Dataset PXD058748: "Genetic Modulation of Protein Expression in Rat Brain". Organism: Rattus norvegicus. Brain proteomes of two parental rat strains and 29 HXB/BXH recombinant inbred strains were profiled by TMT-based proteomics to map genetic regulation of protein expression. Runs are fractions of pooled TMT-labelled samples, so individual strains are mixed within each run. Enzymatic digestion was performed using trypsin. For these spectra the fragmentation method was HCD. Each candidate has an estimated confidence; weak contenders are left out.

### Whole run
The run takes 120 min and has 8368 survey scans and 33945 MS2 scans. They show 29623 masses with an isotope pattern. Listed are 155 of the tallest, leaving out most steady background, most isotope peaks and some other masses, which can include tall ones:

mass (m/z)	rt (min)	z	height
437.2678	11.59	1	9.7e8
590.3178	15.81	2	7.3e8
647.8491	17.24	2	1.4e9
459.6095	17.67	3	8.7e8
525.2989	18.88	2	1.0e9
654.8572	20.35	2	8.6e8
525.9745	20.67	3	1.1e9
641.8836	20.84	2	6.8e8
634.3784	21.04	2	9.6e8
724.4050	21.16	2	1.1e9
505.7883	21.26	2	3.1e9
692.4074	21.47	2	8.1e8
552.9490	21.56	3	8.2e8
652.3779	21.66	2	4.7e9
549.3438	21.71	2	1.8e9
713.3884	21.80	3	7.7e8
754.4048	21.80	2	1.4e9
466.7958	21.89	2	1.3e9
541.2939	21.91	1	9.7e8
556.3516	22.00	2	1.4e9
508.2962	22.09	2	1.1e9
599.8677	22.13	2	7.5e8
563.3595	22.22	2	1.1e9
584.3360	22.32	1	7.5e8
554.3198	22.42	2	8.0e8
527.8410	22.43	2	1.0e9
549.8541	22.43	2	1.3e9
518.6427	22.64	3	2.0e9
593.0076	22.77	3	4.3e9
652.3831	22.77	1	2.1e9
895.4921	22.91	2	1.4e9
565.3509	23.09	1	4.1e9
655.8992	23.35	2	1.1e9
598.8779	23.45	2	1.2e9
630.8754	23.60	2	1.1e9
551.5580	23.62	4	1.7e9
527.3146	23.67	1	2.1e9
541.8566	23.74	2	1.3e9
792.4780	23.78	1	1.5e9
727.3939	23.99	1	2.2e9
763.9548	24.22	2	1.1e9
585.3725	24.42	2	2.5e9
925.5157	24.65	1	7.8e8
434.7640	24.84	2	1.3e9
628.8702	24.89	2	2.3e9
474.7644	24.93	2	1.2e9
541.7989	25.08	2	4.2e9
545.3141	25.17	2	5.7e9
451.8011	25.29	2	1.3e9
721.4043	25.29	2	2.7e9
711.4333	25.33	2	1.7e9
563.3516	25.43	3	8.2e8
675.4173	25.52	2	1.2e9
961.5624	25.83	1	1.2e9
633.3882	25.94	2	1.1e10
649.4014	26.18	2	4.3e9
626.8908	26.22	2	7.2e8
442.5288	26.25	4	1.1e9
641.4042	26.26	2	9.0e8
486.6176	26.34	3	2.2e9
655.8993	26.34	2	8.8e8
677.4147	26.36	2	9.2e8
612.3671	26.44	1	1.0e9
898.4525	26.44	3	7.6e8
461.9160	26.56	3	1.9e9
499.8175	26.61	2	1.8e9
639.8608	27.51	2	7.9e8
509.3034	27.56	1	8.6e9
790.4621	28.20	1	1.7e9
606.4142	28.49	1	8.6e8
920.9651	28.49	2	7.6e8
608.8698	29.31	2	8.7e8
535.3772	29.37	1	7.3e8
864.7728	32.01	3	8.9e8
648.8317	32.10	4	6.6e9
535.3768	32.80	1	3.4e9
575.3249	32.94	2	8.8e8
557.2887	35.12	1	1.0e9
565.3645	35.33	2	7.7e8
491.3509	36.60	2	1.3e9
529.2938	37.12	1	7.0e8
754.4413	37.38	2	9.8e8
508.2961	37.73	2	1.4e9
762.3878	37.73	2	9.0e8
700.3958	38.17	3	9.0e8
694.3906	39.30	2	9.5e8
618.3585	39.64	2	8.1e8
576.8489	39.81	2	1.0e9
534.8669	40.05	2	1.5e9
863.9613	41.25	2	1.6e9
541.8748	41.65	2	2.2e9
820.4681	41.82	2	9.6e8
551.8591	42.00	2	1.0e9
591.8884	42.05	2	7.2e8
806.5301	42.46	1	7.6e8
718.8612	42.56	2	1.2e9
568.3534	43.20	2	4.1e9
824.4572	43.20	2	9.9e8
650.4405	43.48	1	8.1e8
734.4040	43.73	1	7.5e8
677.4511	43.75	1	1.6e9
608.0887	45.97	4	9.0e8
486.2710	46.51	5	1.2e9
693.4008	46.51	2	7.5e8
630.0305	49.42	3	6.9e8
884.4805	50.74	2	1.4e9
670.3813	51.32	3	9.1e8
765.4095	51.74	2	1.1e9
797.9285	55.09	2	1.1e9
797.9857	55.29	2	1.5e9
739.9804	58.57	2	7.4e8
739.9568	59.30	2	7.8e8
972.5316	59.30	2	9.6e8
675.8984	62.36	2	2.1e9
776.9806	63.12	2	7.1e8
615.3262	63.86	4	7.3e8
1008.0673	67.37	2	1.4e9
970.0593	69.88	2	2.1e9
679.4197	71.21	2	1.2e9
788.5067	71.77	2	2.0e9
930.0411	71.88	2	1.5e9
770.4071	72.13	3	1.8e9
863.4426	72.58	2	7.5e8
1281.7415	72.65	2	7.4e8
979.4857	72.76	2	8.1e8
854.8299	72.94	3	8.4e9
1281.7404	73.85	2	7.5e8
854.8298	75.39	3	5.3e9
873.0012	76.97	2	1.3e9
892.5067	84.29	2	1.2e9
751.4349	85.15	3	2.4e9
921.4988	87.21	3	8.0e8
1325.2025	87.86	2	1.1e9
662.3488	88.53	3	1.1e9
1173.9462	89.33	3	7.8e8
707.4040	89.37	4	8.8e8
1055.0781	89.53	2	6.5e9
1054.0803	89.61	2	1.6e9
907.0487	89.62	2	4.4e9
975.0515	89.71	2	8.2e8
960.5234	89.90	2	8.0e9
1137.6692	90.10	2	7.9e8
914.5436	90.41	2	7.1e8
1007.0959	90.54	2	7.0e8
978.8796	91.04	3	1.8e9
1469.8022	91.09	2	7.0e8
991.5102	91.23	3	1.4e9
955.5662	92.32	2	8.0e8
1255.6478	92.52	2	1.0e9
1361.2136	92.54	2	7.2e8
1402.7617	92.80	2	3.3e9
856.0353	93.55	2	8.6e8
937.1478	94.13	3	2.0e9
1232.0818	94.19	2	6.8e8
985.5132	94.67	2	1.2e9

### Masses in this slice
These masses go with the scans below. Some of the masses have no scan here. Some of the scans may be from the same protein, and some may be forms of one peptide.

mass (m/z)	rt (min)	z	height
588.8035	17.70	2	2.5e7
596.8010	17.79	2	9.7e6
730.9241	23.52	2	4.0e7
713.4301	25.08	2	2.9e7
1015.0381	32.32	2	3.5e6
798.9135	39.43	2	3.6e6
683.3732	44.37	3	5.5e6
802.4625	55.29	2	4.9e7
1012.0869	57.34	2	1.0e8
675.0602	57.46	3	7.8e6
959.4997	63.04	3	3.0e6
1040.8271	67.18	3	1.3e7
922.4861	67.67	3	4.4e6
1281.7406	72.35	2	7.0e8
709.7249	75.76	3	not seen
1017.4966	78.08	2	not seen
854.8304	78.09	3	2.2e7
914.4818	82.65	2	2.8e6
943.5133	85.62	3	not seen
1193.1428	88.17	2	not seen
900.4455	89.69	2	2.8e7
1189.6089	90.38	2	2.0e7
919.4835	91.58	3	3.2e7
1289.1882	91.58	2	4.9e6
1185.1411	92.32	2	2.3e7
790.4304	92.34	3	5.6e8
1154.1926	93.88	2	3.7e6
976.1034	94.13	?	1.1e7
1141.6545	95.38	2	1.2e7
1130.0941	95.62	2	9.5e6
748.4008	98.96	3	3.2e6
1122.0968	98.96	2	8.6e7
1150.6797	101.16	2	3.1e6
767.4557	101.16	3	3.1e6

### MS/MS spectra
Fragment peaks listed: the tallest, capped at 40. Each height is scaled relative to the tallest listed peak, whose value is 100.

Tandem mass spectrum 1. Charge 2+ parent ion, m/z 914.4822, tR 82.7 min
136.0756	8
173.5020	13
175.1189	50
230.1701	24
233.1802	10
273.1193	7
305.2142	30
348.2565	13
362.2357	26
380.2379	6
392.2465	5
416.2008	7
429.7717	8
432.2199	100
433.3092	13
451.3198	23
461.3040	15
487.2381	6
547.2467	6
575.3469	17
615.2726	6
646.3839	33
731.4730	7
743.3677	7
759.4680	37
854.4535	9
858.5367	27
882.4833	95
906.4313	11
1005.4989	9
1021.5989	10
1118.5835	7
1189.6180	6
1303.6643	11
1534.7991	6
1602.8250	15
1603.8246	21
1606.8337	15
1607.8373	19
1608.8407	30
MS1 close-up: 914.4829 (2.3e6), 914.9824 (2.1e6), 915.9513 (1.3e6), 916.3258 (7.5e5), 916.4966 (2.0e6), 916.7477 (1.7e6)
Identified fragments: 175.1189 y1, 432.2199 y4, 547.2467 y5, 362.2357 b1, 461.3040 b2, 575.3469 b3, 646.3839 b4, 759.4680 b5, 858.5367 b6, 1021.5989 b7, 273.1193 y2-NH3, 743.3677 y7-CH4SO, 906.4313 y8-CH4SO, 1005.4989 y9-CH4SO, 1118.5835 y10-CH4SO, 1189.6180 y11-CH4SO, 1303.6643 y12-CH4SO, 433.3092 a2, 731.4730 a5, 882.4833 precursor-CH4SO^2, 136.0756 imm(Y), 305.2142 whole tag
Peptide candidates:
#1 (tmtpro)-GVNAIVYM(ox)IDAADR (confidence 99%)
Protein: ADP-ribosylation factor-like protein 8B (Arl8b, Q66HA6)

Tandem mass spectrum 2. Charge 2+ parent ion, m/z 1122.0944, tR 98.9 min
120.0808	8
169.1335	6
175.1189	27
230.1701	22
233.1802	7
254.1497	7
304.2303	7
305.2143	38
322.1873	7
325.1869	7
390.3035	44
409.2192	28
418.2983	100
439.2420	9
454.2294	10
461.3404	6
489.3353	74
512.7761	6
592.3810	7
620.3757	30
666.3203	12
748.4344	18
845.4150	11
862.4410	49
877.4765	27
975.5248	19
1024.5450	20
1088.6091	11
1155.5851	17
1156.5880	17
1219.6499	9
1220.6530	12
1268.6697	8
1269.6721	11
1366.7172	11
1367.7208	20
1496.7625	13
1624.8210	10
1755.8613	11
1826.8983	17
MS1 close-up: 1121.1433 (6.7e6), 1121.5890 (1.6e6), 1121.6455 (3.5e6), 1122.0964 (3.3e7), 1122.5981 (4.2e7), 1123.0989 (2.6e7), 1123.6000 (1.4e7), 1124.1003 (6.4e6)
Identified fragments: 175.1189 y1, 322.1873 y2, 409.2192 y3, 666.3203 y6, 862.4410 y8, 975.5248 y9, 1088.6091 y10, 1219.6499 y11, 1366.7172 y12, 418.2983 b1, 489.3353 b2, 620.3757 b3, 748.4344 b4, 877.4765 b5, 1024.5450 b6, 1155.5851 b7, 1268.6697 b8, 845.4150 y8-NH3, 390.3035 a1, 461.3404 a2, 592.3810 a3, 254.1497 internal PVG, 325.1869 internal PVGA, 454.2294 internal PVGAE, 120.0808 imm(F), 305.2143 whole tag, 1156.5880 b7 iso1, 1220.6530 y11 iso1, 1269.6721 b8 iso1
Peptide candidates:
#1 (tmtpro)-LAMQEFMILPVGAESFR (confidence 99%)
Protein: Gamma-enolase (Eno2, P07323)

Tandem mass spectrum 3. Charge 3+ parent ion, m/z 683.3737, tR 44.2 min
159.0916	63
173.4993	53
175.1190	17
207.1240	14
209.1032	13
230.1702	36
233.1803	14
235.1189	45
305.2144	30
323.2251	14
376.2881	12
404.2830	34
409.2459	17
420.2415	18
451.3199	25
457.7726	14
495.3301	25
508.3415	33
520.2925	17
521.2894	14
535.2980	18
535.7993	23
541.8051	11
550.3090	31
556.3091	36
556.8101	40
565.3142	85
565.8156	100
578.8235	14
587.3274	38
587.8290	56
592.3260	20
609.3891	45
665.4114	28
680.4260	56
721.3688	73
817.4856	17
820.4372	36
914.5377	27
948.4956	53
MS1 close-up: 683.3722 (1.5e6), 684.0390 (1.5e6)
Identified fragments: 451.3199 y1, 508.3415 y2, 609.3891 y3, 680.4260 y4, 817.4856 y5, 409.2459 y5^2, 914.5377 y6, 457.7726 y6^2, 420.2415 b1, 521.2894 b2, 592.3260 b3, 721.3688 b4, 820.4372 b5, 948.4956 b6, 541.8051 y7-H2O^2, 159.0916 imm(W), 305.2144 whole tag
Peptide candidates:
#1 (tmtpro)-DTAEVQWPHATGK(tmtpro) (confidence 99%)
Protein: Glycosyltransferase 1 domain-containing protein 1 (Glt1d1, D3ZUX2)

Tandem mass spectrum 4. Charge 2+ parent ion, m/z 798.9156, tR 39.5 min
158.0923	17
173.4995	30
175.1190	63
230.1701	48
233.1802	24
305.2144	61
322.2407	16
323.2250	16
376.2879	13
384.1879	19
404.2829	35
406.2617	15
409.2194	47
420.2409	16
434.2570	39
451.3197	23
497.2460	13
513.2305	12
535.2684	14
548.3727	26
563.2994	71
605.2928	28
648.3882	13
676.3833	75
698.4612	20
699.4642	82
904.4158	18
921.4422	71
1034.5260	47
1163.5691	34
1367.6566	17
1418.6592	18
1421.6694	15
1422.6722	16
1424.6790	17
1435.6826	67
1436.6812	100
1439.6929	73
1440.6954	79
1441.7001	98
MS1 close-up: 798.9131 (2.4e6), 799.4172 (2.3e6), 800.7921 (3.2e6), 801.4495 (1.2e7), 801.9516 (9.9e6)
Identified fragments: 175.1190 y1, 409.2194 y3, 921.4422 y8, 1034.5260 y9, 1163.5691 y10, 434.2570 b1, 563.2994 b2, 676.3833 b3, 158.0923 y1-NH3, 904.4158 y8-NH3, 406.2617 a1, 648.3882 a3, 384.1879 internal PSAQ, 513.2305 internal PSAQE, 305.2144 whole tag
Peptide candidates:
#1 (tmtpro)-EELPSAQESFR (confidence 99%)
Protein: Inactive tyrosine-protein kinase PRAG1 (Prag1, D3ZMK9)

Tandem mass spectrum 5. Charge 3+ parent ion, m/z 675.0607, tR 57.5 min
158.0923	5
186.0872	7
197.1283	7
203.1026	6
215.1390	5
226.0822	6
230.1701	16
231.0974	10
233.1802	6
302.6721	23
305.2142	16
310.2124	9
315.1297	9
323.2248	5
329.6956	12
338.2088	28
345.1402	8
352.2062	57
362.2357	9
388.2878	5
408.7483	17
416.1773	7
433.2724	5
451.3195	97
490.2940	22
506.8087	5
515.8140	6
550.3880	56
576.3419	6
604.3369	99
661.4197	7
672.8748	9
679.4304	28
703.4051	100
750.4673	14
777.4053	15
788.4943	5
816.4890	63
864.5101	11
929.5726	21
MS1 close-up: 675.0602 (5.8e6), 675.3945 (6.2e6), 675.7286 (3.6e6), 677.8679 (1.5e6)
Identified fragments: 451.3195 y1, 550.3880 y2, 679.4304 y3, 750.4673 y4, 864.5101 y5, 362.2357 b1, 490.2940 b2, 604.3369 b3, 703.4051 b4, 816.4890 b5, 929.5726 b6, 661.4197 y3-H2O, 576.3419 a3, 788.4943 a5, 158.0923 internal NA-CO, 186.0872 internal NA, 197.1283 internal LT-H2O, 203.1026 internal TE-CO, 215.1390 internal LT, 231.0974 internal TE, 315.1297 internal ENA, 345.1402 internal TEN, 416.1773 internal TENA, 305.2142 whole tag
Peptide candidates:
#1 (tmtpro)-GQNVLLTENAEVK(tmtpro) (confidence 98%)
Protein: Misshapen-like kinase 1 (Mink1, F1LP90)

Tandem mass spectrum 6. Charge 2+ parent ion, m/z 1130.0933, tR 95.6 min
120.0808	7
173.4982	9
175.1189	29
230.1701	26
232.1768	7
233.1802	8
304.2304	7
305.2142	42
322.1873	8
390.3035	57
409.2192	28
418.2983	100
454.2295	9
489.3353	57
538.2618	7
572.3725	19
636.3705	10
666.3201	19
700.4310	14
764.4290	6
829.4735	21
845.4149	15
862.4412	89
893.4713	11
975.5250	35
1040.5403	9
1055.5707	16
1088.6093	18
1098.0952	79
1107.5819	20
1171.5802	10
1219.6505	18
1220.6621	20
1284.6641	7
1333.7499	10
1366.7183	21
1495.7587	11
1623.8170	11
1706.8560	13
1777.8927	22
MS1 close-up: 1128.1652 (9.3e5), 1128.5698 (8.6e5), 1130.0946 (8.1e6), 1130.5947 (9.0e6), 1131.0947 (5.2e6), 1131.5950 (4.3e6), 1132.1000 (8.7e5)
Compared with scan 2, the neutral mass is about 16.00 Da heavier. The peaks in common include scan 2's y2, y3, y6, y8, y9, y10, y11 and y12. Shifted by that mass: scan 2's b3 to 636.3705, b4 to 764.4290, b5 to 893.4713, b6 to 1040.5403, b7 to 1171.5802.
Identified fragments: 175.1189 y1, 322.1873 y2, 409.2192 y3, 538.2618 y4, 666.3201 y6, 862.4412 y8, 975.5250 y9, 1088.6093 y10, 1219.6505 y11, 1366.7183 y12, 1495.7587 y13, 1623.8170 y14, 418.2983 b1, 489.3353 b2, 636.3705 b3, 764.4290 b4, 893.4713 b5, 1040.5403 b6, 1171.5802 b7, 1284.6641 b8, 845.4149 y8-NH3, 1706.8560 y15-CH4SO, 1777.8927 y16-CH4SO, 572.3725 b3-CH4SO, 700.4310 b4-CH4SO, 829.4735 b5-CH4SO, 1107.5819 b7-CH4SO, 1220.6621 b8-CH4SO, 1333.7499 b9-CH4SO, 390.3035 a1, 1098.0952 precursor-CH4SO^2, 454.2295 internal PVGAE, 120.0808 imm(F), 305.2142 whole tag
Peptide candidates:
#1 (tmtpro)-LAM(ox)QEFMILPVGAESFR (confidence 99%)
Protein: Gamma-enolase (Eno2, P07323)

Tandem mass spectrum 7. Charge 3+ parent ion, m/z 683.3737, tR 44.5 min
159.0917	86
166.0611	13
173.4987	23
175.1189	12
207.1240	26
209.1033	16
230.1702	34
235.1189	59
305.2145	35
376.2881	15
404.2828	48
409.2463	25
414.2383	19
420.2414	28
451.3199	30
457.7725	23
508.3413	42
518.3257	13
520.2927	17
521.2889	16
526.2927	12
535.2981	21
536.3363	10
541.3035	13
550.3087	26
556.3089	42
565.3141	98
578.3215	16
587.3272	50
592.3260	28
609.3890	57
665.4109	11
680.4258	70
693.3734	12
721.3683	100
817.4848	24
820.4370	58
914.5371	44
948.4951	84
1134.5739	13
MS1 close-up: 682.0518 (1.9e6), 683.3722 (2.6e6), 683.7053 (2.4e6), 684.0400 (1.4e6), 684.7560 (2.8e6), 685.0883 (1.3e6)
Same precursor as scan 3 and at about the same time. Recurring here: that scan's y1, y2, y3, y4, y5, y5^2, y6 and y6^2.
Identified fragments: 451.3199 y1, 508.3413 y2, 609.3890 y3, 680.4258 y4, 817.4848 y5, 409.2463 y5^2, 914.5371 y6, 457.7725 y6^2, 420.2414 b1, 521.2889 b2, 592.3260 b3, 721.3683 b4, 820.4370 b5, 948.4951 b6, 1134.5739 b7, 693.3734 a4, 207.1240 internal PH-CO, 209.1033 internal HA, 235.1189 internal PH, 159.0917 imm(W), 305.2145 whole tag
Peptide candidates:
#1 (tmtpro)-DTAEVQWPHATGK(tmtpro) (confidence 99%)
Protein: Glycosyltransferase 1 domain-containing protein 1 (Glt1d1, D3ZUX2)

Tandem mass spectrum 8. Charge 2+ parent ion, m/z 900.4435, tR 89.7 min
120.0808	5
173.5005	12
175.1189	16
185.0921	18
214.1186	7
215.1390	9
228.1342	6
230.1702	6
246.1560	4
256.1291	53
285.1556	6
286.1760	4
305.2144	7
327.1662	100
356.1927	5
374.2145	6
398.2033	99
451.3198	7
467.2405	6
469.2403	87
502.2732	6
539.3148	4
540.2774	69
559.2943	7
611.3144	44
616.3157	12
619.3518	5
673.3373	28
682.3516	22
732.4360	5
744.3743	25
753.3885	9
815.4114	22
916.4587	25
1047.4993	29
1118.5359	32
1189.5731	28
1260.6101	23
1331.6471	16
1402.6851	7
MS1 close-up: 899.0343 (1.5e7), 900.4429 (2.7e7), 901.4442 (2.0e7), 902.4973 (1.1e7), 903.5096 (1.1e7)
Identified fragments: 175.1189 y1, 246.1560 y2, 374.2145 y4, 502.2732 y6, 559.2943 y7, 616.3157 y8, 673.3373 y9, 744.3743 y10, 815.4114 y11, 916.4587 y12, 1047.4993 y13, 1118.5359 y14, 1189.5731 y15, 1260.6101 y16, 1331.6471 y17, 1402.6851 y18, 185.0921 b2, 256.1291 b3, 327.1662 b4, 398.2033 b5, 469.2403 b6, 540.2774 b7, 611.3144 b8, 682.3516 b9, 753.3885 b10, 228.1342 a3, 214.1186 internal AAA, 285.1556 internal AAAA
Peptide candidates:
#1 (ac)-AAAAAAAAAAMTAAGGGGAGAAR (confidence 99%)
Protein: ADP-ribosylhydrolase ARH3 (Adprs, F7FP45)

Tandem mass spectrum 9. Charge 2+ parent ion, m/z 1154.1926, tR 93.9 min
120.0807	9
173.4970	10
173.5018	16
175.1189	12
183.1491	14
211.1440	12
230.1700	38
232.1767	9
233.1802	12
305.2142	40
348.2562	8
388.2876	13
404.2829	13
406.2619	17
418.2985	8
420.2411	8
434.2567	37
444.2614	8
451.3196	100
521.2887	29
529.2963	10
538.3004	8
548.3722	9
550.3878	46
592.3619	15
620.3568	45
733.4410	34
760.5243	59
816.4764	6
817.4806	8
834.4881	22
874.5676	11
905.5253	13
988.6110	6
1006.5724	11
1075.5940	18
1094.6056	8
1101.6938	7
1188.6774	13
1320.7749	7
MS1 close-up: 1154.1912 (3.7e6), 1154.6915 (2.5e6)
Identified fragments: 451.3196 y1, 550.3878 y2, 760.5243 y4, 874.5676 y5, 988.6110 y6, 1101.6938 y7, 434.2567 b1, 521.2887 b2, 620.3568 b3, 733.4410 b4, 834.4881 b5, 905.5253 b6, 1006.5724 b7, 816.4764 b5-H2O, 1075.5940 b8-H2O, 1188.6774 b9-H2O, 406.2619 a1, 592.3619 a3, 183.1491 internal PI-CO, 211.1440 internal PI, 305.2142 whole tag
Peptide candidates:
#1 (tmtpro)-ESVLTATSILNNPIVK(tmtpro) (confidence 99%)
Protein: DBIRD complex subunit ZNF326 (Zfp326, A0ABK0LL74)

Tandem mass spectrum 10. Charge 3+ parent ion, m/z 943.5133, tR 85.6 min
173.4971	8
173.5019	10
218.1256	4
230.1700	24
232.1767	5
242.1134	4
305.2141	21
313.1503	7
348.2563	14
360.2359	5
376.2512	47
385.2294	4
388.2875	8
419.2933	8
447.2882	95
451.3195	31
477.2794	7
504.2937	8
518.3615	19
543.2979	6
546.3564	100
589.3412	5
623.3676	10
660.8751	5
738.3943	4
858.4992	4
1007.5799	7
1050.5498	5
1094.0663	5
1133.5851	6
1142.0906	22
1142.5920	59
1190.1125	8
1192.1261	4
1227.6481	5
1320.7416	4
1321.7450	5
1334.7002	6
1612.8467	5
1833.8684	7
Identified fragments: 451.3195 y1, 623.3676 y3, 738.3943 y4, 1007.5799 y6, 504.2937 y6^2, 1320.7416 y9, 660.8751 y9^2, 1612.8467 y11, 1142.0906 y19^2, 376.2512 b1, 447.2882 b2, 546.3564 b3, 858.4992 b7, 1133.5851 y19-NH3^2, 348.2563 a1, 419.2933 a2, 518.3615 a3, 242.1134 internal PSG, 313.1503 internal PSGA, 305.2141 whole tag, 1142.5920 y19^2 iso1, 1321.7450 y9 iso1
Peptide candidates:
#1 (tmtpro)-AAVPSGASTGIYEALELRDGDK(tmtpro) (confidence 90%)
Protein: Gamma-enolase (Eno2, P07323) (or a close relative)

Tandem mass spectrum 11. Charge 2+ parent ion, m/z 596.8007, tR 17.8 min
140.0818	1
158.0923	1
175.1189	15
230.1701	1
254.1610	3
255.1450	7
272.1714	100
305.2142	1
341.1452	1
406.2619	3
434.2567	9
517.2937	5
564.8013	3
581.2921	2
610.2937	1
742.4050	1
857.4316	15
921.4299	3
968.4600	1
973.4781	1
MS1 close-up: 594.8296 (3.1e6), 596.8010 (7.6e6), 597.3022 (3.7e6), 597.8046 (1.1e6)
Identified fragments: 175.1189 y1, 272.1714 y2, 434.2567 b1, 581.2921 b2, 921.4299 b5, 158.0923 y1-NH3, 254.1610 y2-H2O, 255.1450 y2-NH3, 517.2937 b2-CH4SO, 742.4050 b4-CH4SO, 857.4316 b5-CH4SO, 406.2619 a1, 564.8013 precursor-CH4SO^2, 341.1452 internal PQD, 305.2142 whole tag
Peptide candidates:
#1 (tmtpro)-EM(ox)PQDPR (confidence 98%)
Protein: Small glutamine-rich tetratricopeptide repeat-containing protein alpha (Sgta, O70593)

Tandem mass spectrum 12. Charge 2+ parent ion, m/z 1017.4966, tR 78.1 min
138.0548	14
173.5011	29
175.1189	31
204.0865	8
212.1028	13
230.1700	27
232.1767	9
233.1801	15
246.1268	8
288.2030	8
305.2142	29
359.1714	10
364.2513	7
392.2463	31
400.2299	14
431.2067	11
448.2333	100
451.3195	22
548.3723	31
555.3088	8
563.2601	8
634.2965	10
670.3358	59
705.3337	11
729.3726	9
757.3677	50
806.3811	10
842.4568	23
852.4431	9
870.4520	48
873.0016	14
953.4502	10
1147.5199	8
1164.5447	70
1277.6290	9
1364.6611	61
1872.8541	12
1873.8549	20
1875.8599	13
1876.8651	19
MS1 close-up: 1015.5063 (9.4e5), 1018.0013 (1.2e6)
Identified fragments: 175.1189 y1, 288.2030 y2, 448.2333 y3, 563.2601 y4, 634.2965 y5, 705.3337 y6, 806.3811 y7, 953.4502 y8, 1164.5447 y10, 1277.6290 y11, 1364.6611 y12, 392.2463 b1, 555.3088 b2, 670.3358 b3, 757.3677 b4, 870.4520 b5, 431.2067 y3-NH3, 1147.5199 y10-NH3, 852.4431 b5-H2O, 364.2513 a1, 729.3726 a4, 842.4568 a5, 212.1028 internal PN, 359.1714 internal PNF, 305.2142 whole tag
Peptide candidates:
#1 (tmtpro)-SYDSLPNFTAADC(cam)LR (confidence 99%)
Protein: Fam91a1 protein (Fam91a1, B2RYP3)

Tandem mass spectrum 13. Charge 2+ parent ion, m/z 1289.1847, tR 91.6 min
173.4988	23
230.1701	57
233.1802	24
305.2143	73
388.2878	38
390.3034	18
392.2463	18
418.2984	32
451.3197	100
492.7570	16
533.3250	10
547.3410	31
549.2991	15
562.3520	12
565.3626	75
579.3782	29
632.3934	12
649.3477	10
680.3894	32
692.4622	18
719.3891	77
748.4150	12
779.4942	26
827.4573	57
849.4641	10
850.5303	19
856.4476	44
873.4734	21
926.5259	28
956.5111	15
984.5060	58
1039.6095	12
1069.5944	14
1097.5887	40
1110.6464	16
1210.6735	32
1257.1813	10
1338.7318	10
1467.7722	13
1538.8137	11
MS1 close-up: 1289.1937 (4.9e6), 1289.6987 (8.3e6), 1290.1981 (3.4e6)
Identified fragments: 451.3197 y1, 579.3782 y2, 692.4622 y3, 779.4942 y4, 850.5303 y5, 392.2463 b1, 562.3520 y2-NH3, 649.3477 b4-CH4SO, 748.4150 b5-CH4SO, 849.4641 b6-CH4SO, 1257.1813 precursor-CH4SO^2, 305.2143 whole tag
Peptide candidates:
#1 (tmtpro)-SSM(ox)SVTSLEDELQASIQK(tmtpro) (confidence 90%)
Protein: Sidoreflexin (Sfxn1, A0A8I6AC07)

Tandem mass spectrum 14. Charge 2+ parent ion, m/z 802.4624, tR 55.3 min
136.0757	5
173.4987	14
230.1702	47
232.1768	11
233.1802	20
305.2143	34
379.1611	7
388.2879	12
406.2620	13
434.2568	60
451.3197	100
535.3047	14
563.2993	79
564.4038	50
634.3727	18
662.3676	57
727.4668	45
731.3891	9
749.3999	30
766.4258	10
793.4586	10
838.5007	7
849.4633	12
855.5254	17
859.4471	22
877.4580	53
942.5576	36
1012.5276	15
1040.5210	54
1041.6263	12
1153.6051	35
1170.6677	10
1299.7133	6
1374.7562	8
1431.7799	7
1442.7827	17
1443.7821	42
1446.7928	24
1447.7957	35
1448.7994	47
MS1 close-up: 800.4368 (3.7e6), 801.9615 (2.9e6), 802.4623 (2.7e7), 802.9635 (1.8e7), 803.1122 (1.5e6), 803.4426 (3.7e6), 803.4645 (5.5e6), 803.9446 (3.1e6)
Identified fragments: 451.3197 y1, 564.4038 y2, 727.4668 y3, 855.5254 y4, 942.5576 y5, 1041.6263 y6, 1170.6677 y7, 434.2568 b1, 563.2993 b2, 662.3676 b3, 749.3999 b4, 877.4580 b5, 1040.5210 b6, 1153.6051 b7, 838.5007 y4-NH3, 731.3891 b4-H2O, 859.4471 b5-H2O, 406.2620 a1, 535.3047 a2, 634.3727 a3, 849.4633 a5, 1012.5276 a6, 793.4586 precursor-H2O^2, 379.1611 internal SQY, 136.0757 imm(Y), 305.2143 whole tag
Peptide candidates:
#1 (tmtpro)-EEVSQYLK(tmtpro) (confidence 99%)
Protein: peptidyl-tRNA hydrolase (Ptrhd1, D3ZBG6)

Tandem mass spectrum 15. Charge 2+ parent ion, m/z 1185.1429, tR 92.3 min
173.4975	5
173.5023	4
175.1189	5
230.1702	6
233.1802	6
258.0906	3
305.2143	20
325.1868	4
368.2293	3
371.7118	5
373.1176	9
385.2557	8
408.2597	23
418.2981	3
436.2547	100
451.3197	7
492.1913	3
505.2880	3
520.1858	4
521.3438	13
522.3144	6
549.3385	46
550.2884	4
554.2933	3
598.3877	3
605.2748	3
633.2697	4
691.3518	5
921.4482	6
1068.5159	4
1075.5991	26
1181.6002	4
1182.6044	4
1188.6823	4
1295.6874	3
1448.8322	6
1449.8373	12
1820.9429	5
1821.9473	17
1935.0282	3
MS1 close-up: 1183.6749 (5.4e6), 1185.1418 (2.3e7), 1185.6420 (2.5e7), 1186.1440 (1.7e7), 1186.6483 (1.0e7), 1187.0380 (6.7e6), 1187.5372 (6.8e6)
Identified fragments: 175.1189 y1, 385.2557 y3, 522.3144 y4, 1075.5991 y9, 1188.6823 y10, 1448.8322 y12, 1820.9429 y15, 436.2547 b1, 549.3385 b2, 921.4482 b5, 1068.5159 b6, 1181.6002 b7, 368.2293 y3-NH3, 505.2880 y4-NH3, 408.2597 a1, 521.3438 a2, 258.0906 internal PC(cam), 325.1868 internal PVQ, 373.1176 internal PC(cam)D, 520.1858 internal PC(cam)DF, 554.2933 internal PVQTQ, 633.2697 internal PC(cam)DFL, 691.3518 internal PVQTQH, 305.2143 whole tag, 1182.6044 b7 iso1
Peptide candidates:
#1 (tmtpro)-MIPC(cam)DFLIPVQTQHPIR (confidence 99%)
Protein: Glucose-6-phosphate isomerase (Gpi, Q6P6V0)

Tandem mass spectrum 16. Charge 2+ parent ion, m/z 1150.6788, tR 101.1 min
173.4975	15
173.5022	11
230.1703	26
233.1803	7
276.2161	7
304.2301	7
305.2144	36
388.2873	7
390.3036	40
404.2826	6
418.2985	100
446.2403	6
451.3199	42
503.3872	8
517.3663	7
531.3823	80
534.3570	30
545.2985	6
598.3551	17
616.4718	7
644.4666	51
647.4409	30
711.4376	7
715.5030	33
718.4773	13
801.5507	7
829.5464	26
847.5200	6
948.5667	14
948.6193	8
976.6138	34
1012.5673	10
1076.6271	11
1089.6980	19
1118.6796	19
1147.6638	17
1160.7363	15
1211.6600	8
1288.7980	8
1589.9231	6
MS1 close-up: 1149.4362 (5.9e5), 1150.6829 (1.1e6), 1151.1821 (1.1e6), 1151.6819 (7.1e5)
Identified fragments: 451.3199 y1, 598.3551 y2, 711.4376 y3, 1012.5673 y6, 1211.6600 y8, 418.2985 b1, 531.3823 b2, 644.4666 b3, 715.5030 b4, 829.5464 b5, 976.6138 b6, 1089.6980 b7, 1160.7363 b8, 1288.7980 b9, 1589.9231 b12, 534.3570 y2-CH4SO, 647.4409 y3-CH4SO, 718.4773 y4-CH4SO, 847.5200 y5-CH4SO, 948.5667 y6-CH4SO, 1076.6271 y7-CH4SO, 1147.6638 y8-CH4SO, 390.3036 a1, 503.3872 a2, 616.4718 a3, 801.5507 a5, 948.6193 a6, 1118.6796 precursor-CH4SO^2, 446.2403 internal LANF, 305.2144 whole tag
Peptide candidates:
#1 (tmtpro)-ILLANFLAQTEALM(ox)K(tmtpro) (confidence 99%)
Protein: Glucose-6-phosphate isomerase (Gpi, Q6P6V0)

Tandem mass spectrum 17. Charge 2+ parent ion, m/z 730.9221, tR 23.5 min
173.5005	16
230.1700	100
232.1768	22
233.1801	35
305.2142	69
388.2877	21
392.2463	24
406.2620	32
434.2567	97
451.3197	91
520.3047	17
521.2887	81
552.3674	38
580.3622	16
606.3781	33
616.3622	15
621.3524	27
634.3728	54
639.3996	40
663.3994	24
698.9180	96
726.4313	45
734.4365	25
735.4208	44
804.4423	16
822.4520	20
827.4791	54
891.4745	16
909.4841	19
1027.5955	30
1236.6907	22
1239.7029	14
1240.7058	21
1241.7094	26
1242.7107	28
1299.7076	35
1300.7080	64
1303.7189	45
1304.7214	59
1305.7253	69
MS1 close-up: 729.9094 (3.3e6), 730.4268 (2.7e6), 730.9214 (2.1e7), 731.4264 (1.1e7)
Identified fragments: 451.3197 y1, 552.3674 y2, 639.3996 y3, 726.4313 y4, 827.4791 y5, 1027.5955 y7, 434.2567 b1, 521.2887 b2, 634.3728 b3, 735.4208 b4, 822.4520 b5, 909.4841 b6, 616.3622 b3-H2O, 804.4423 b5-H2O, 891.4745 b6-H2O, 406.2620 a1, 606.3781 a3, 305.2142 whole tag
Peptide candidates:
#1 (tmtpro)-ESITSSTK(tmtpro) (confidence 99%)
Protein: DmX-like protein 1 (Dmxl1, D4AA13)

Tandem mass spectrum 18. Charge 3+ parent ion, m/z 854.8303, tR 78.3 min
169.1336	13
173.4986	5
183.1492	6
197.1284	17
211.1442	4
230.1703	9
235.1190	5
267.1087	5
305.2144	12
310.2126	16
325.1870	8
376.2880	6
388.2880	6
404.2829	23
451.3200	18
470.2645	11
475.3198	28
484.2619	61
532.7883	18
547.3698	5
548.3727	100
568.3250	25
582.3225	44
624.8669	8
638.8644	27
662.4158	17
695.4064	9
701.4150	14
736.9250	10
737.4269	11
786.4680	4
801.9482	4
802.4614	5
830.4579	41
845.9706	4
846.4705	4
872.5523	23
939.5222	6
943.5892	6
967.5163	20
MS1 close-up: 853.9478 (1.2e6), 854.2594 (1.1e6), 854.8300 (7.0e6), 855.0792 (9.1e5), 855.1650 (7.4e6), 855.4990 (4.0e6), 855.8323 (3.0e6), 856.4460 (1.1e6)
Identified fragments: 451.3200 y1, 548.3727 y2, 662.4158 y3, 872.5523 y5, 943.5892 y6, 404.2829 b1, 475.3198 b2, 701.4150 b4, 830.4579 b5, 967.5163 b6, 484.2619 b6^2, 532.7883 b7^2, 582.3225 b8^2, 638.8644 b9^2, 695.4064 b10^2, 845.9706 b13^2, 736.9250 b11-H2O^2, 376.2880 a1, 802.4614 a5, 939.5222 a6, 169.1336 internal PV-CO, 183.1492 internal PL-CO, 197.1284 internal PV, 211.1442 internal PL, 235.1190 internal HP, 267.1087 internal EH, 310.2126 internal PVL, 325.1870 internal PLN, 305.2144 whole tag, 737.4269 b11-H2O^2 iso1, 846.4705 b13^2 iso1
Peptide candidates:
#1 (tmtpro)-VAPEEHPVLLTEAPLNPK(tmtpro) (confidence 99%)
Protein: Actin, cytoplasmic 2 (Actg1, P63259) (or a close relative)

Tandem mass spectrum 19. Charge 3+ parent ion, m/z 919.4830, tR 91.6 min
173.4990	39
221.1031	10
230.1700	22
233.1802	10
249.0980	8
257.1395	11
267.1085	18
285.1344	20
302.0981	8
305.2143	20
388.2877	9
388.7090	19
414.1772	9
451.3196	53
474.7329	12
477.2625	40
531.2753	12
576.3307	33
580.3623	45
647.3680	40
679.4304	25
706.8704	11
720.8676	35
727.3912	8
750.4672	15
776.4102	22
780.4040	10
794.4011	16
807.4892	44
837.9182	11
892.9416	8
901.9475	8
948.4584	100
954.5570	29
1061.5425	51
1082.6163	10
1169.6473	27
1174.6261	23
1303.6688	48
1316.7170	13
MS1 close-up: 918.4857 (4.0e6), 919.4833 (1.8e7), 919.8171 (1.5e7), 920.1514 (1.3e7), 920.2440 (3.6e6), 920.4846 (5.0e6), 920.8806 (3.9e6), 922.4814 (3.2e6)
Identified fragments: 451.3196 y1, 580.3623 y2, 679.4304 y3, 750.4672 y4, 807.4892 y5, 954.5570 y6, 1082.6163 y7, 1169.6473 y8, 1316.7170 y9, 727.3912 y10^2, 477.2625 b2, 576.3307 b3, 647.3680 b4, 776.4102 b5, 948.4584 b7, 1061.5425 b8, 1174.6261 b9, 1303.6688 b10, 720.8676 b11^2, 794.4011 b12^2, 837.9182 b13^2, 901.9475 b14^2, 892.9416 b14-H2O^2, 249.0980 internal EH-H2O, 257.1395 internal HF-CO, 267.1085 internal EH, 285.1344 internal HF, 302.0981 internal EGD, 414.1772 internal EHF, 305.2143 whole tag
Peptide candidates:
#1 (tmtpro)-GDVAEGDLIEHFSQFGAVEK(tmtpro) (confidence 99%)
Protein: Heterogeneous nuclear ribonucleoprotein A0 (Hnrnpa0, A0ABK0LU98)

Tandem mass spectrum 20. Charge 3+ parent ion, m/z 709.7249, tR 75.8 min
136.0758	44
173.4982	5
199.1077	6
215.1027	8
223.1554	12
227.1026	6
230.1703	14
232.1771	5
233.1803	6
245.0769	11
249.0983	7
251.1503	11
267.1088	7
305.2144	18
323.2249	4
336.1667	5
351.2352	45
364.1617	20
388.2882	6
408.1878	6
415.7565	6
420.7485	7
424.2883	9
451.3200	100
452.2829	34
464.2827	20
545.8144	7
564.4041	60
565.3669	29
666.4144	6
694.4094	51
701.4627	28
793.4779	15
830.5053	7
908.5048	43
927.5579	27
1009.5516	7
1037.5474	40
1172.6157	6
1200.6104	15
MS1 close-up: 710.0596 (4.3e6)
Identified fragments: 451.3200 y1, 564.4041 y2, 701.4627 y3, 351.2352 y3^2, 830.5053 y4, 415.7565 y4^2, 927.5579 y5, 464.2827 y5^2, 545.8144 y6^2, 452.2829 b1, 565.3669 b2, 694.4094 b3, 793.4779 b4, 908.5048 b5, 1037.5474 b6, 1200.6104 b7, 424.2883 a1, 666.4144 a3, 1009.5516 a6, 1172.6157 a7, 199.1077 internal PE-CO, 215.1027 internal VD, 223.1554 internal HI-CO, 227.1026 internal PE, 245.0769 internal DE, 249.0983 internal EH-H2O, 251.1503 internal HI, 267.1088 internal EH, 364.1617 internal PEH, 136.0758 imm(Y), 305.2144 whole tag
Peptide candidates:
#1 (tmtpro)-FLEVDEYPEHIK(tmtpro) (confidence 99%)
Protein: Ubiquitin carboxyl-terminal hydrolase 47 (Usp47, A0A8I6A571)

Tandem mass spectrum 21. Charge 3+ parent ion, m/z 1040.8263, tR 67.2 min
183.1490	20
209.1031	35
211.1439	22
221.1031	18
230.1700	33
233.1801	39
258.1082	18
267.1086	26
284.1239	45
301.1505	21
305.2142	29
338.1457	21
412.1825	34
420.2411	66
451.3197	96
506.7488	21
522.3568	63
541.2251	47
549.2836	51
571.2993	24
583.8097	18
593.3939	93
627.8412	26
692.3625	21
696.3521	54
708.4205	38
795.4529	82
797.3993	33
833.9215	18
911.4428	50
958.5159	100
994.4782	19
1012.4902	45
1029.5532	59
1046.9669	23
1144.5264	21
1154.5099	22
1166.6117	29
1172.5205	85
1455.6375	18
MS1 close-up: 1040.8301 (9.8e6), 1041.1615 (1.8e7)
Identified fragments: 451.3197 y1, 522.3568 y2, 593.3939 y3, 708.4205 y4, 795.4529 y5, 958.5159 y6, 1029.5532 y7, 1166.6117 y8, 583.8097 y8^2, 420.2411 b1, 549.2836 b2, 696.3521 b3, 797.3993 b4, 911.4428 b5, 1012.4902 b6, 1172.5205 b7, 1455.6375 b10, 994.4782 b6-H2O, 1154.5099 b7-H2O, 1144.5264 a7, 209.1031 internal HA, 258.1082 internal QE, 267.1086 internal EH, 284.1239 internal PAD, 338.1457 internal EHA, 412.1825 internal PADQ, 541.2251 internal PADQE, 305.2142 whole tag
Peptide candidates:
#1 (tmtpro)-DEFTNTC(cam)PADQEIEHAYSDAAK(tmtpro) (confidence 99%)
Protein: Chloride intracellular channel protein 6 (Clic6, Q811Q2)

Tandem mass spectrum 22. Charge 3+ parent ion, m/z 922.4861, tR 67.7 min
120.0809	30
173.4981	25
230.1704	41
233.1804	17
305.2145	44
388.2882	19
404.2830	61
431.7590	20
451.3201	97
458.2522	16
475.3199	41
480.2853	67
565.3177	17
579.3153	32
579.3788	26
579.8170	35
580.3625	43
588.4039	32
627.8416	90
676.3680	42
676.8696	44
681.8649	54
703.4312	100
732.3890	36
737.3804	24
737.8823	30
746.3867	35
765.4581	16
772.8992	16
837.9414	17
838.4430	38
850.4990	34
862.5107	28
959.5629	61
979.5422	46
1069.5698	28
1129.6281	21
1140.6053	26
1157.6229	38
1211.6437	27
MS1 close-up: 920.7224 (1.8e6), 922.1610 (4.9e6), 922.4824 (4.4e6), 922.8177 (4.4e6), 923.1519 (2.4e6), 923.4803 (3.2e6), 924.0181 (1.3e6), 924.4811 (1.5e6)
Identified fragments: 458.2522 y5^2, 1157.6229 y7, 579.3153 y7^2, 627.8416 y8^2, 1140.6053 y7-NH3, 120.0809 imm(F), 579.8170 y7^2 iso1
Peptide candidates:
#1 (ac)-M(ox)AASEEELLLPRLPELFETSK(tmtpro) (confidence 25%)
#2 (tmtpro)-M(ox)VSSEDHGEDALK(tmtpro)GFSK(tmtpro) (confidence 5%)
Different peptides fit this precursor.
Protein: Immunoglobulin-binding protein 1 (Igbp1, O08836), if the peptide is right

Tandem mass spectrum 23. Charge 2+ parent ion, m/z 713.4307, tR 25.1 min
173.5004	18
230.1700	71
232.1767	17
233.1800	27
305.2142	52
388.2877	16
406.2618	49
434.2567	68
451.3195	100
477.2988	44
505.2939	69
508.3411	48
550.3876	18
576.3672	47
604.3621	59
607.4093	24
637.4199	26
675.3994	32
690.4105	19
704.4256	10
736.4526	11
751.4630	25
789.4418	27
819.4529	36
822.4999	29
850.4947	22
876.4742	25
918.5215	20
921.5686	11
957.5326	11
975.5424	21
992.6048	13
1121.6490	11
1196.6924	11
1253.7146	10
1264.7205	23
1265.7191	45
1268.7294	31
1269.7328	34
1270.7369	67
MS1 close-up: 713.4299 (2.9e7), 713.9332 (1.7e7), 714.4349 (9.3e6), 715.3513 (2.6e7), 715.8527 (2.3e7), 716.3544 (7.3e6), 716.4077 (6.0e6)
Identified fragments: 451.3195 y1, 550.3876 y2, 637.4199 y3, 751.4630 y4, 822.4999 y5, 921.5686 y6, 992.6048 y7, 434.2567 b1, 505.2939 b2, 604.3621 b3, 675.3994 b4, 789.4418 b5, 876.4742 b6, 975.5424 b7, 957.5326 b7-H2O, 406.2618 a1, 477.2988 a2, 576.3672 a3, 704.4256 precursor-H2O^2, 305.2142 whole tag
Peptide candidates:
#1 (tmtpro)-EAVANSVK(tmtpro) (confidence 99%)
Protein: 1-phosphatidylinositol 4,5-bisphosphate phosphodiesterase beta-4 (Plcb4, Q9QW07)

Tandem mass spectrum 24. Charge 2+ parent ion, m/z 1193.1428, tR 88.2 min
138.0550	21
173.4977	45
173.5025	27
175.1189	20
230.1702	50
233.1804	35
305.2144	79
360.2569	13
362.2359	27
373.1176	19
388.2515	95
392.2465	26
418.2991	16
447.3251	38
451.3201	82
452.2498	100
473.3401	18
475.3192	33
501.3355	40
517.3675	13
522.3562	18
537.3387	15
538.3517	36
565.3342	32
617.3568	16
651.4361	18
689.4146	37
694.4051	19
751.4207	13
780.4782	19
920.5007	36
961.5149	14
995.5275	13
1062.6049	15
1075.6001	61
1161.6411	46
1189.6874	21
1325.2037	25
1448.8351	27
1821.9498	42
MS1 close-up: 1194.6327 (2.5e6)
Relative to scan 15, the neutral mass is about 16.00 Da heavier. Shared peaks include scan 15's y1, y9 and y12. Shifted by that mass: that scan's b1 to 452.2498, b2 to 565.3342.
Identified fragments: 175.1189 y1, 751.4207 y6, 1075.6001 y9, 1448.8351 y12, 452.2498 b1, 565.3342 b2, 961.5149 y8-NH3, 501.3355 b2-CH4SO, 537.3387 a2, 373.1176 internal PC(cam)D, 305.2144 whole tag
Peptide candidates:
#1 (tmtpro)-M(ox)IPC(cam)DFLIPVQTQHPIR (confidence 90%)
Protein: Glucose-6-phosphate isomerase (Gpi, Q6P6V0)

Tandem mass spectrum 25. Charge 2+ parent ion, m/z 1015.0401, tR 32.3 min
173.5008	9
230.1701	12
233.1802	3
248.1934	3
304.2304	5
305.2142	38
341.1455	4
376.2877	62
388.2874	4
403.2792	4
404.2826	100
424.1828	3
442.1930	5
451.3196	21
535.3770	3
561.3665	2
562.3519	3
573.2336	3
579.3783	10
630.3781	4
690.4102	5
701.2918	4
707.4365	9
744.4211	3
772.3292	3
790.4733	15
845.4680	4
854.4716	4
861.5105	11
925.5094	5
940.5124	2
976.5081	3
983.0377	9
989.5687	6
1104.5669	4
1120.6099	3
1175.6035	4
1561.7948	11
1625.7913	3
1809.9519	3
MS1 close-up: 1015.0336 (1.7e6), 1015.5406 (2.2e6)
Identified fragments: 451.3196 y1, 579.3783 y2, 707.4365 y3, 854.4716 y4, 925.5094 y5, 1625.7913 y11, 404.2826 b1, 630.3781 b3, 744.4211 b4, 845.4680 b5, 976.5081 b6, 1104.5669 b7, 1175.6035 b8, 561.3665 y2-H2O, 562.3519 y2-NH3, 690.4102 y3-NH3, 790.4733 y4-CH4SO, 861.5105 y5-CH4SO, 989.5687 y6-CH4SO, 1120.6099 y7-CH4SO, 1561.7948 y11-CH4SO, 376.2877 a1, 983.0377 precursor-CH4SO^2, 341.1455 internal PEN, 442.1930 internal PENT, 573.2336 internal PENTM, 701.2918 internal PENTMQ, 305.2142 whole tag
Peptide candidates:
#1 (tmtpro)-VPENTMQAM(ox)QQK(tmtpro) (confidence 99%)
Protein: Alpha-actinin-1 (Actn1, Q9Z1P2)

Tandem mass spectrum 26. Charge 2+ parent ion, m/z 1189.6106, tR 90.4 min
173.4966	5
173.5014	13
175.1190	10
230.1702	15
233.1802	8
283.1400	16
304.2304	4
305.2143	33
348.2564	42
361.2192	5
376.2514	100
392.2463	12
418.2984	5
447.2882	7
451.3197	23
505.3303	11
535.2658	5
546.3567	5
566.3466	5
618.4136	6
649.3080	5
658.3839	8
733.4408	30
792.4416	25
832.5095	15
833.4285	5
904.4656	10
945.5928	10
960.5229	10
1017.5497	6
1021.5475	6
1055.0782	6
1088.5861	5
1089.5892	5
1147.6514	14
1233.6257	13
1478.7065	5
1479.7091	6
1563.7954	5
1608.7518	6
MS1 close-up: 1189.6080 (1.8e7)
Identified fragments: 175.1190 y1, 535.2658 y4, 649.3080 y5, 833.4285 y7, 904.4656 y8, 1017.5497 y9, 1088.5861 y10, 1478.7065 y13, 376.2514 b1, 658.3839 b4, 348.2564 a1, 283.1400 internal PGQ, 305.2143 whole tag, 1089.5892 y10 iso1, 1479.7091 y13 iso1
Peptide candidates:
#1 (tmtpro)-APGQLEC(cam)ETAIAALNSC(cam)LR (confidence 99%)
Protein: Talin 1 (Tln1, G3V852)

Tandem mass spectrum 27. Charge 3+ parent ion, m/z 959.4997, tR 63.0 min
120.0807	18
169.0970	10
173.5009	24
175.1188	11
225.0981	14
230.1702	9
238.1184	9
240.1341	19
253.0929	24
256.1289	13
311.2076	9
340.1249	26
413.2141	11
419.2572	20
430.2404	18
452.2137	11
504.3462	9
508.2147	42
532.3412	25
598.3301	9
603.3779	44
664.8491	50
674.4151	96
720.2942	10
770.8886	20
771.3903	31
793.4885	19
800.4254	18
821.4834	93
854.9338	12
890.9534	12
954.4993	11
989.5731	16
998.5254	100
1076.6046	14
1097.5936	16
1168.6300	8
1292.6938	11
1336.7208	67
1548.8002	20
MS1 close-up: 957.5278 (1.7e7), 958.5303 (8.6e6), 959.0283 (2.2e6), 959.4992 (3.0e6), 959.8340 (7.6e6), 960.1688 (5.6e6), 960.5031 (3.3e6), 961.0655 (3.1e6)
Identified fragments: 175.1188 y1, 430.2404 y4, 800.4254 y8, 998.5254 y10, 1097.5936 y11, 1168.6300 y12, 1336.7208 y14, 1548.8002 y16, 419.2572 b1, 532.3412 b2, 603.3779 b3, 674.4151 b4, 821.4834 b5, 989.5731 b7, 1076.6046 b8, 664.8491 b10^2, 770.8886 b12^2, 854.9338 b14^2, 413.2141 y4-NH3, 598.3301 b9-H2O^2, 504.3462 a2, 793.4885 a5, 169.0970 internal PA, 225.0981 internal SH, 238.1184 internal PAS-H2O, 240.1341 internal PAA, 253.0929 internal HD, 256.1289 internal PAS, 340.1249 internal SHD, 452.2137 internal PDPAA, 508.2147 internal PASHD, 120.0807 imm(F), 771.3903 b12^2 iso1
Peptide candidates:
#1 (tmtpro)-NLAAFPASHDPDPAAVPTPTATPSAR (confidence 99%)
Protein: Misshapen-like kinase 1 (Mink1, F1LP90)

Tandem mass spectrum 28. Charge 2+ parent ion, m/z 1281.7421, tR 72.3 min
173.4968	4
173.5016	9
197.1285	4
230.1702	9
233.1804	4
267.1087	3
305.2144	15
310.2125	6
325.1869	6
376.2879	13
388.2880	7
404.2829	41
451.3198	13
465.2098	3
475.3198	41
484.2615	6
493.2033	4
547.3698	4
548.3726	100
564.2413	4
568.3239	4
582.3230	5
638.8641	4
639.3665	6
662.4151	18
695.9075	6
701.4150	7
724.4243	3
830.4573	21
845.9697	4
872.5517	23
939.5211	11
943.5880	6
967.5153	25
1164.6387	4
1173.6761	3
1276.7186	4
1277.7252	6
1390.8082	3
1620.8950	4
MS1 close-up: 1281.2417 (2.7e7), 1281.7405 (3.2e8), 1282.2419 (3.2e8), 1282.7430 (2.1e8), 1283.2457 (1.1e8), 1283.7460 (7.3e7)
The same neutral mass as scan 18, at another charge, but 6 min earlier. Recurring here: that scan's b6, b9^2, b13^2, y1, y2, y3, y5 and y6.
Identified fragments: 451.3198 y1, 548.3726 y2, 662.4151 y3, 872.5517 y5, 943.5880 y6, 1173.6761 y8, 404.2829 b1, 475.3198 b2, 701.4150 b4, 830.4573 b5, 967.5153 b6, 1276.7186 b9, 638.8641 b9^2, 845.9697 b13^2, 376.2879 a1, 939.5211 a6, 197.1285 internal PV, 267.1087 internal EH, 310.2125 internal PVL, 325.1869 internal PLN, 493.2033 internal PEEH, 305.2144 whole tag, 639.3665 b9^2 iso1, 1277.7252 b9 iso1
Peptide candidates:
#1 (tmtpro)-VAPEEHPVLLTEAPLNPK(tmtpro) (confidence 99%)
Protein: Actin, cytoplasmic 2 (Actg1, P63259) (or a close relative)

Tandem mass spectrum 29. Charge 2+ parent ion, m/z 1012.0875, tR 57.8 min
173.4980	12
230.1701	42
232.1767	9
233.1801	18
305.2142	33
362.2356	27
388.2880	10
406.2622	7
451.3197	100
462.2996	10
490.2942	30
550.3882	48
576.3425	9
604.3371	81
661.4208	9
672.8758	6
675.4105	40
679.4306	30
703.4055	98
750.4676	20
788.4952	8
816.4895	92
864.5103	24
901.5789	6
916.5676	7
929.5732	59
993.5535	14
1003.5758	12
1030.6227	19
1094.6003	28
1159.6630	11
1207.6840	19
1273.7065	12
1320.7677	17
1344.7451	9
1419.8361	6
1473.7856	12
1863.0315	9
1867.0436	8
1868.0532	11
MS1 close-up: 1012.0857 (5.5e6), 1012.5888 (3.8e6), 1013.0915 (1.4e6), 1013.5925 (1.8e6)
The same neutral mass as scan 5, at another charge and at about the same time. Shared peaks include that scan's b4, b5, b6, y1, y2, y3, y4 and y5.
Identified fragments: 451.3197 y1, 550.3882 y2, 679.4306 y3, 750.4676 y4, 864.5103 y5, 993.5535 y6, 1094.6003 y7, 1207.6840 y8, 1320.7677 y9, 1419.8361 y10, 362.2356 b1, 490.2942 b2, 604.3371 b3, 703.4055 b4, 816.4895 b5, 929.5732 b6, 1030.6227 b7, 1159.6630 b8, 1273.7065 b9, 1344.7451 b10, 1473.7856 b11, 661.4208 y3-H2O, 462.2996 a2, 576.3425 a3, 675.4105 a4, 788.4952 a5, 901.5789 a6, 1003.5758 precursor-NH3^2, 305.2142 whole tag
Peptide candidates:
#1 (tmtpro)-GQNVLLTENAEVK(tmtpro) (confidence 99%)
Protein: Misshapen-like kinase 1 (Mink1, F1LP90)

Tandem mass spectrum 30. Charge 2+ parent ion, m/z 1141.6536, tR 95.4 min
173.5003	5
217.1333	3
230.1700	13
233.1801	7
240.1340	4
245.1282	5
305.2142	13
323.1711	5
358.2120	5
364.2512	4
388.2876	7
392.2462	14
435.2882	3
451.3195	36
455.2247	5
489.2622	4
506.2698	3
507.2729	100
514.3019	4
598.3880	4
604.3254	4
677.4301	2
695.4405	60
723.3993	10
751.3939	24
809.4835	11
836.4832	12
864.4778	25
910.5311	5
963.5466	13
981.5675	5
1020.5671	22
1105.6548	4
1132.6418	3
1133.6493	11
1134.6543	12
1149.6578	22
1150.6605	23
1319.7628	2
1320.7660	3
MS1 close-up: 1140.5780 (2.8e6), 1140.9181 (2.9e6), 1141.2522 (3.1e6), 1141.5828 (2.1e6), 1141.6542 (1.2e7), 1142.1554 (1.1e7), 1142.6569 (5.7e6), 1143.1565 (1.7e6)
Identified fragments: 451.3195 y1, 598.3880 y2, 695.4405 y3, 809.4835 y4, 910.5311 y5, 981.5675 y6, 1149.6578 y8, 1319.7628 y10, 392.2462 b1, 507.2729 b2, 604.3254 b3, 751.3939 b4, 864.4778 b5, 963.5466 b6, 1020.5671 b7, 1133.6493 b8, 677.4301 y3-H2O, 489.2622 b2-H2O, 364.2512 a1, 723.3993 a4, 836.4832 a5, 1105.6548 a8, 1132.6418 precursor-H2O^2, 217.1333 internal PF-CO, 240.1340 internal PAA, 245.1282 internal PF, 358.2120 internal PFL, 455.2247 internal PAATN, 514.3019 internal PFLVG, 305.2142 whole tag, 1134.6543 b8 iso1, 1150.6605 y8 iso1, 1320.7660 y10 iso1
Peptide candidates:
#1 (tmtpro)-SDPFLVGIPAATNPFK(tmtpro) (confidence 99%)
Protein: Guanine nucleotide-binding protein subunit gamma (Gng14, D3ZVY9)

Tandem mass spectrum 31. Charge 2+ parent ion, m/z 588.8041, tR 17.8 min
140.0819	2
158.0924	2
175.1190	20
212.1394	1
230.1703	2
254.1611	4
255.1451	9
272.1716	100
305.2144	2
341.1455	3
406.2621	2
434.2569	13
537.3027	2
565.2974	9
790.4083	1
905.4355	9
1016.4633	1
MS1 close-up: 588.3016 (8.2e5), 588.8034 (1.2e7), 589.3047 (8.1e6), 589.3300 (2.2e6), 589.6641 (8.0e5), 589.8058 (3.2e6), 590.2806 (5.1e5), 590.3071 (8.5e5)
Compared with scan 11, this peptide measures about 15.99 Da lighter. Recurring here: scan 11's b1, y1 and y2. Moved by the same mass: that scan's b2 to 565.2974, b5 to 905.4355.
Identified fragments: 175.1190 y1, 272.1716 y2, 434.2569 b1, 565.2974 b2, 790.4083 b4, 905.4355 b5, 158.0924 y1-NH3, 254.1611 y2-H2O, 255.1451 y2-NH3, 406.2621 a1, 537.3027 a2, 341.1455 internal PQD, 305.2144 whole tag
Peptide candidates:
#1 (tmtpro)-EMPQDPR (confidence 99%)
Protein: Small glutamine-rich tetratricopeptide repeat-containing protein alpha (Sgta, O70593)

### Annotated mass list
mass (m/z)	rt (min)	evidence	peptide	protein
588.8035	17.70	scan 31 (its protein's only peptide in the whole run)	(tmtpro)-EMPQDPR	Sgta (rests on one peptide)
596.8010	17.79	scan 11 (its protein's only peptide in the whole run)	(tmtpro)-EM(ox)PQDPR	Sgta (rests on one peptide)
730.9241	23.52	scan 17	(tmtpro)-ESITSSTK(tmtpro)	Dmxl1
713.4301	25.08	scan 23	(tmtpro)-EAVANSVK(tmtpro)	Plcb4
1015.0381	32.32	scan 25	(tmtpro)-VPENTMQAM(ox)QQK(tmtpro)	Actn1
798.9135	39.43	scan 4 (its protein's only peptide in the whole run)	(tmtpro)-EELPSAQESFR	Prag1 (rests on one peptide)
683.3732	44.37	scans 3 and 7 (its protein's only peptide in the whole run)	(tmtpro)-DTAEVQWPHATGK(tmtpro)	Glt1d1 (rests on one peptide)
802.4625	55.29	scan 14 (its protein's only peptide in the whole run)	(tmtpro)-EEVSQYLK(tmtpro)	Ptrhd1 (rests on one peptide)
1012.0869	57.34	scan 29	(tmtpro)-GQNVLLTENAEVK(tmtpro)	Mink1
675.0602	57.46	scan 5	(tmtpro)-GQNVLLTENAEVK(tmtpro)	Mink1
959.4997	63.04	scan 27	(tmtpro)-NLAAFPASHDPDPAAVPTPTATPSAR	Mink1
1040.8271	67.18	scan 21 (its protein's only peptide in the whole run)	(tmtpro)-DEFTNTC(cam)PADQEIEHAYSDAAK(tmtpro)	Clic6 (rests on one peptide)
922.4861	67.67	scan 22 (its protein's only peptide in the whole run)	(ac)-M(ox)AASEEELLLPRLPELFETSK(tmtpro) (only a guess)	Igbp1, if the peptide is right (rests on one peptide)
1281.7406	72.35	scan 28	(tmtpro)-VAPEEHPVLLTEAPLNPK(tmtpro)	Actg1 (or a close relative)
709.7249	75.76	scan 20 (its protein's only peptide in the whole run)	(tmtpro)-FLEVDEYPEHIK(tmtpro)	Usp47 (rests on one peptide)
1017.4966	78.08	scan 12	(tmtpro)-SYDSLPNFTAADC(cam)LR	Fam91a1
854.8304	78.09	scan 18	(tmtpro)-VAPEEHPVLLTEAPLNPK(tmtpro)	Actg1 (or a close relative)
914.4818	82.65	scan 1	(tmtpro)-GVNAIVYM(ox)IDAADR	Arl8b
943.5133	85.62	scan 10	(tmtpro)-AAVPSGASTGIYEALELRDGDK(tmtpro)	Eno2 (or a close relative)
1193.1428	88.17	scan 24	(tmtpro)-M(ox)IPC(cam)DFLIPVQTQHPIR	Gpi
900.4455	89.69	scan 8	(ac)-AAAAAAAAAAMTAAGGGGAGAAR	Adprs
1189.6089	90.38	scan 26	(tmtpro)-APGQLEC(cam)ETAIAALNSC(cam)LR	Tln1
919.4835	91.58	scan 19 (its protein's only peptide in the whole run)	(tmtpro)-GDVAEGDLIEHFSQFGAVEK(tmtpro)	Hnrnpa0 (rests on one peptide)
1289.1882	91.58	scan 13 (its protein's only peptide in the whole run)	(tmtpro)-SSM(ox)SVTSLEDELQASIQK(tmtpro)	Sfxn1 (rests on one peptide)
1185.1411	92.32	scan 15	(tmtpro)-MIPC(cam)DFLIPVQTQHPIR	Gpi
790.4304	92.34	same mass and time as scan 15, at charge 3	(tmtpro)-MIPC(cam)DFLIPVQTQHPIR	Gpi
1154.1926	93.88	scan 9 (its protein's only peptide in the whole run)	(tmtpro)-ESVLTATSILNNPIVK(tmtpro)	Zfp326 (rests on one peptide)
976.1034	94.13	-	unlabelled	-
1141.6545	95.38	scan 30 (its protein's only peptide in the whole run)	(tmtpro)-SDPFLVGIPAATNPFK(tmtpro)	Gng14 (rests on one peptide)
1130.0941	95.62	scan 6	(tmtpro)-LAM(ox)QEFMILPVGAESFR	Eno2
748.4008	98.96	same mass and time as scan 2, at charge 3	(tmtpro)-LAMQEFMILPVGAESFR	Eno2
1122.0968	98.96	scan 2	(tmtpro)-LAMQEFMILPVGAESFR	Eno2
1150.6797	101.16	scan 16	(tmtpro)-ILLANFLAQTEALM(ox)K(tmtpro)	Gpi
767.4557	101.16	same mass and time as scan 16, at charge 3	(tmtpro)-ILLANFLAQTEALM(ox)K(tmtpro)	Gpi

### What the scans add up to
- Scans 2, 6 and 10: 2 peptides of Gamma-enolase (Eno2, P07323). These scans cover residues 33-54 and 163-179 of its 434 residues. 1 of the peptides could also come from a close relative.
- Scans 5, 27 and 29: 2 peptides of Misshapen-like kinase 1 (Mink1, F1LP90). These scans cover residues 156-168 and 610-635 of its 1336 residues.
- Scans 15, 16 and 24: 2 peptides of Glucose-6-phosphate isomerase (Gpi, Q6P6V0). These scans cover residues 401-417 and 424-438 of its 558 residues.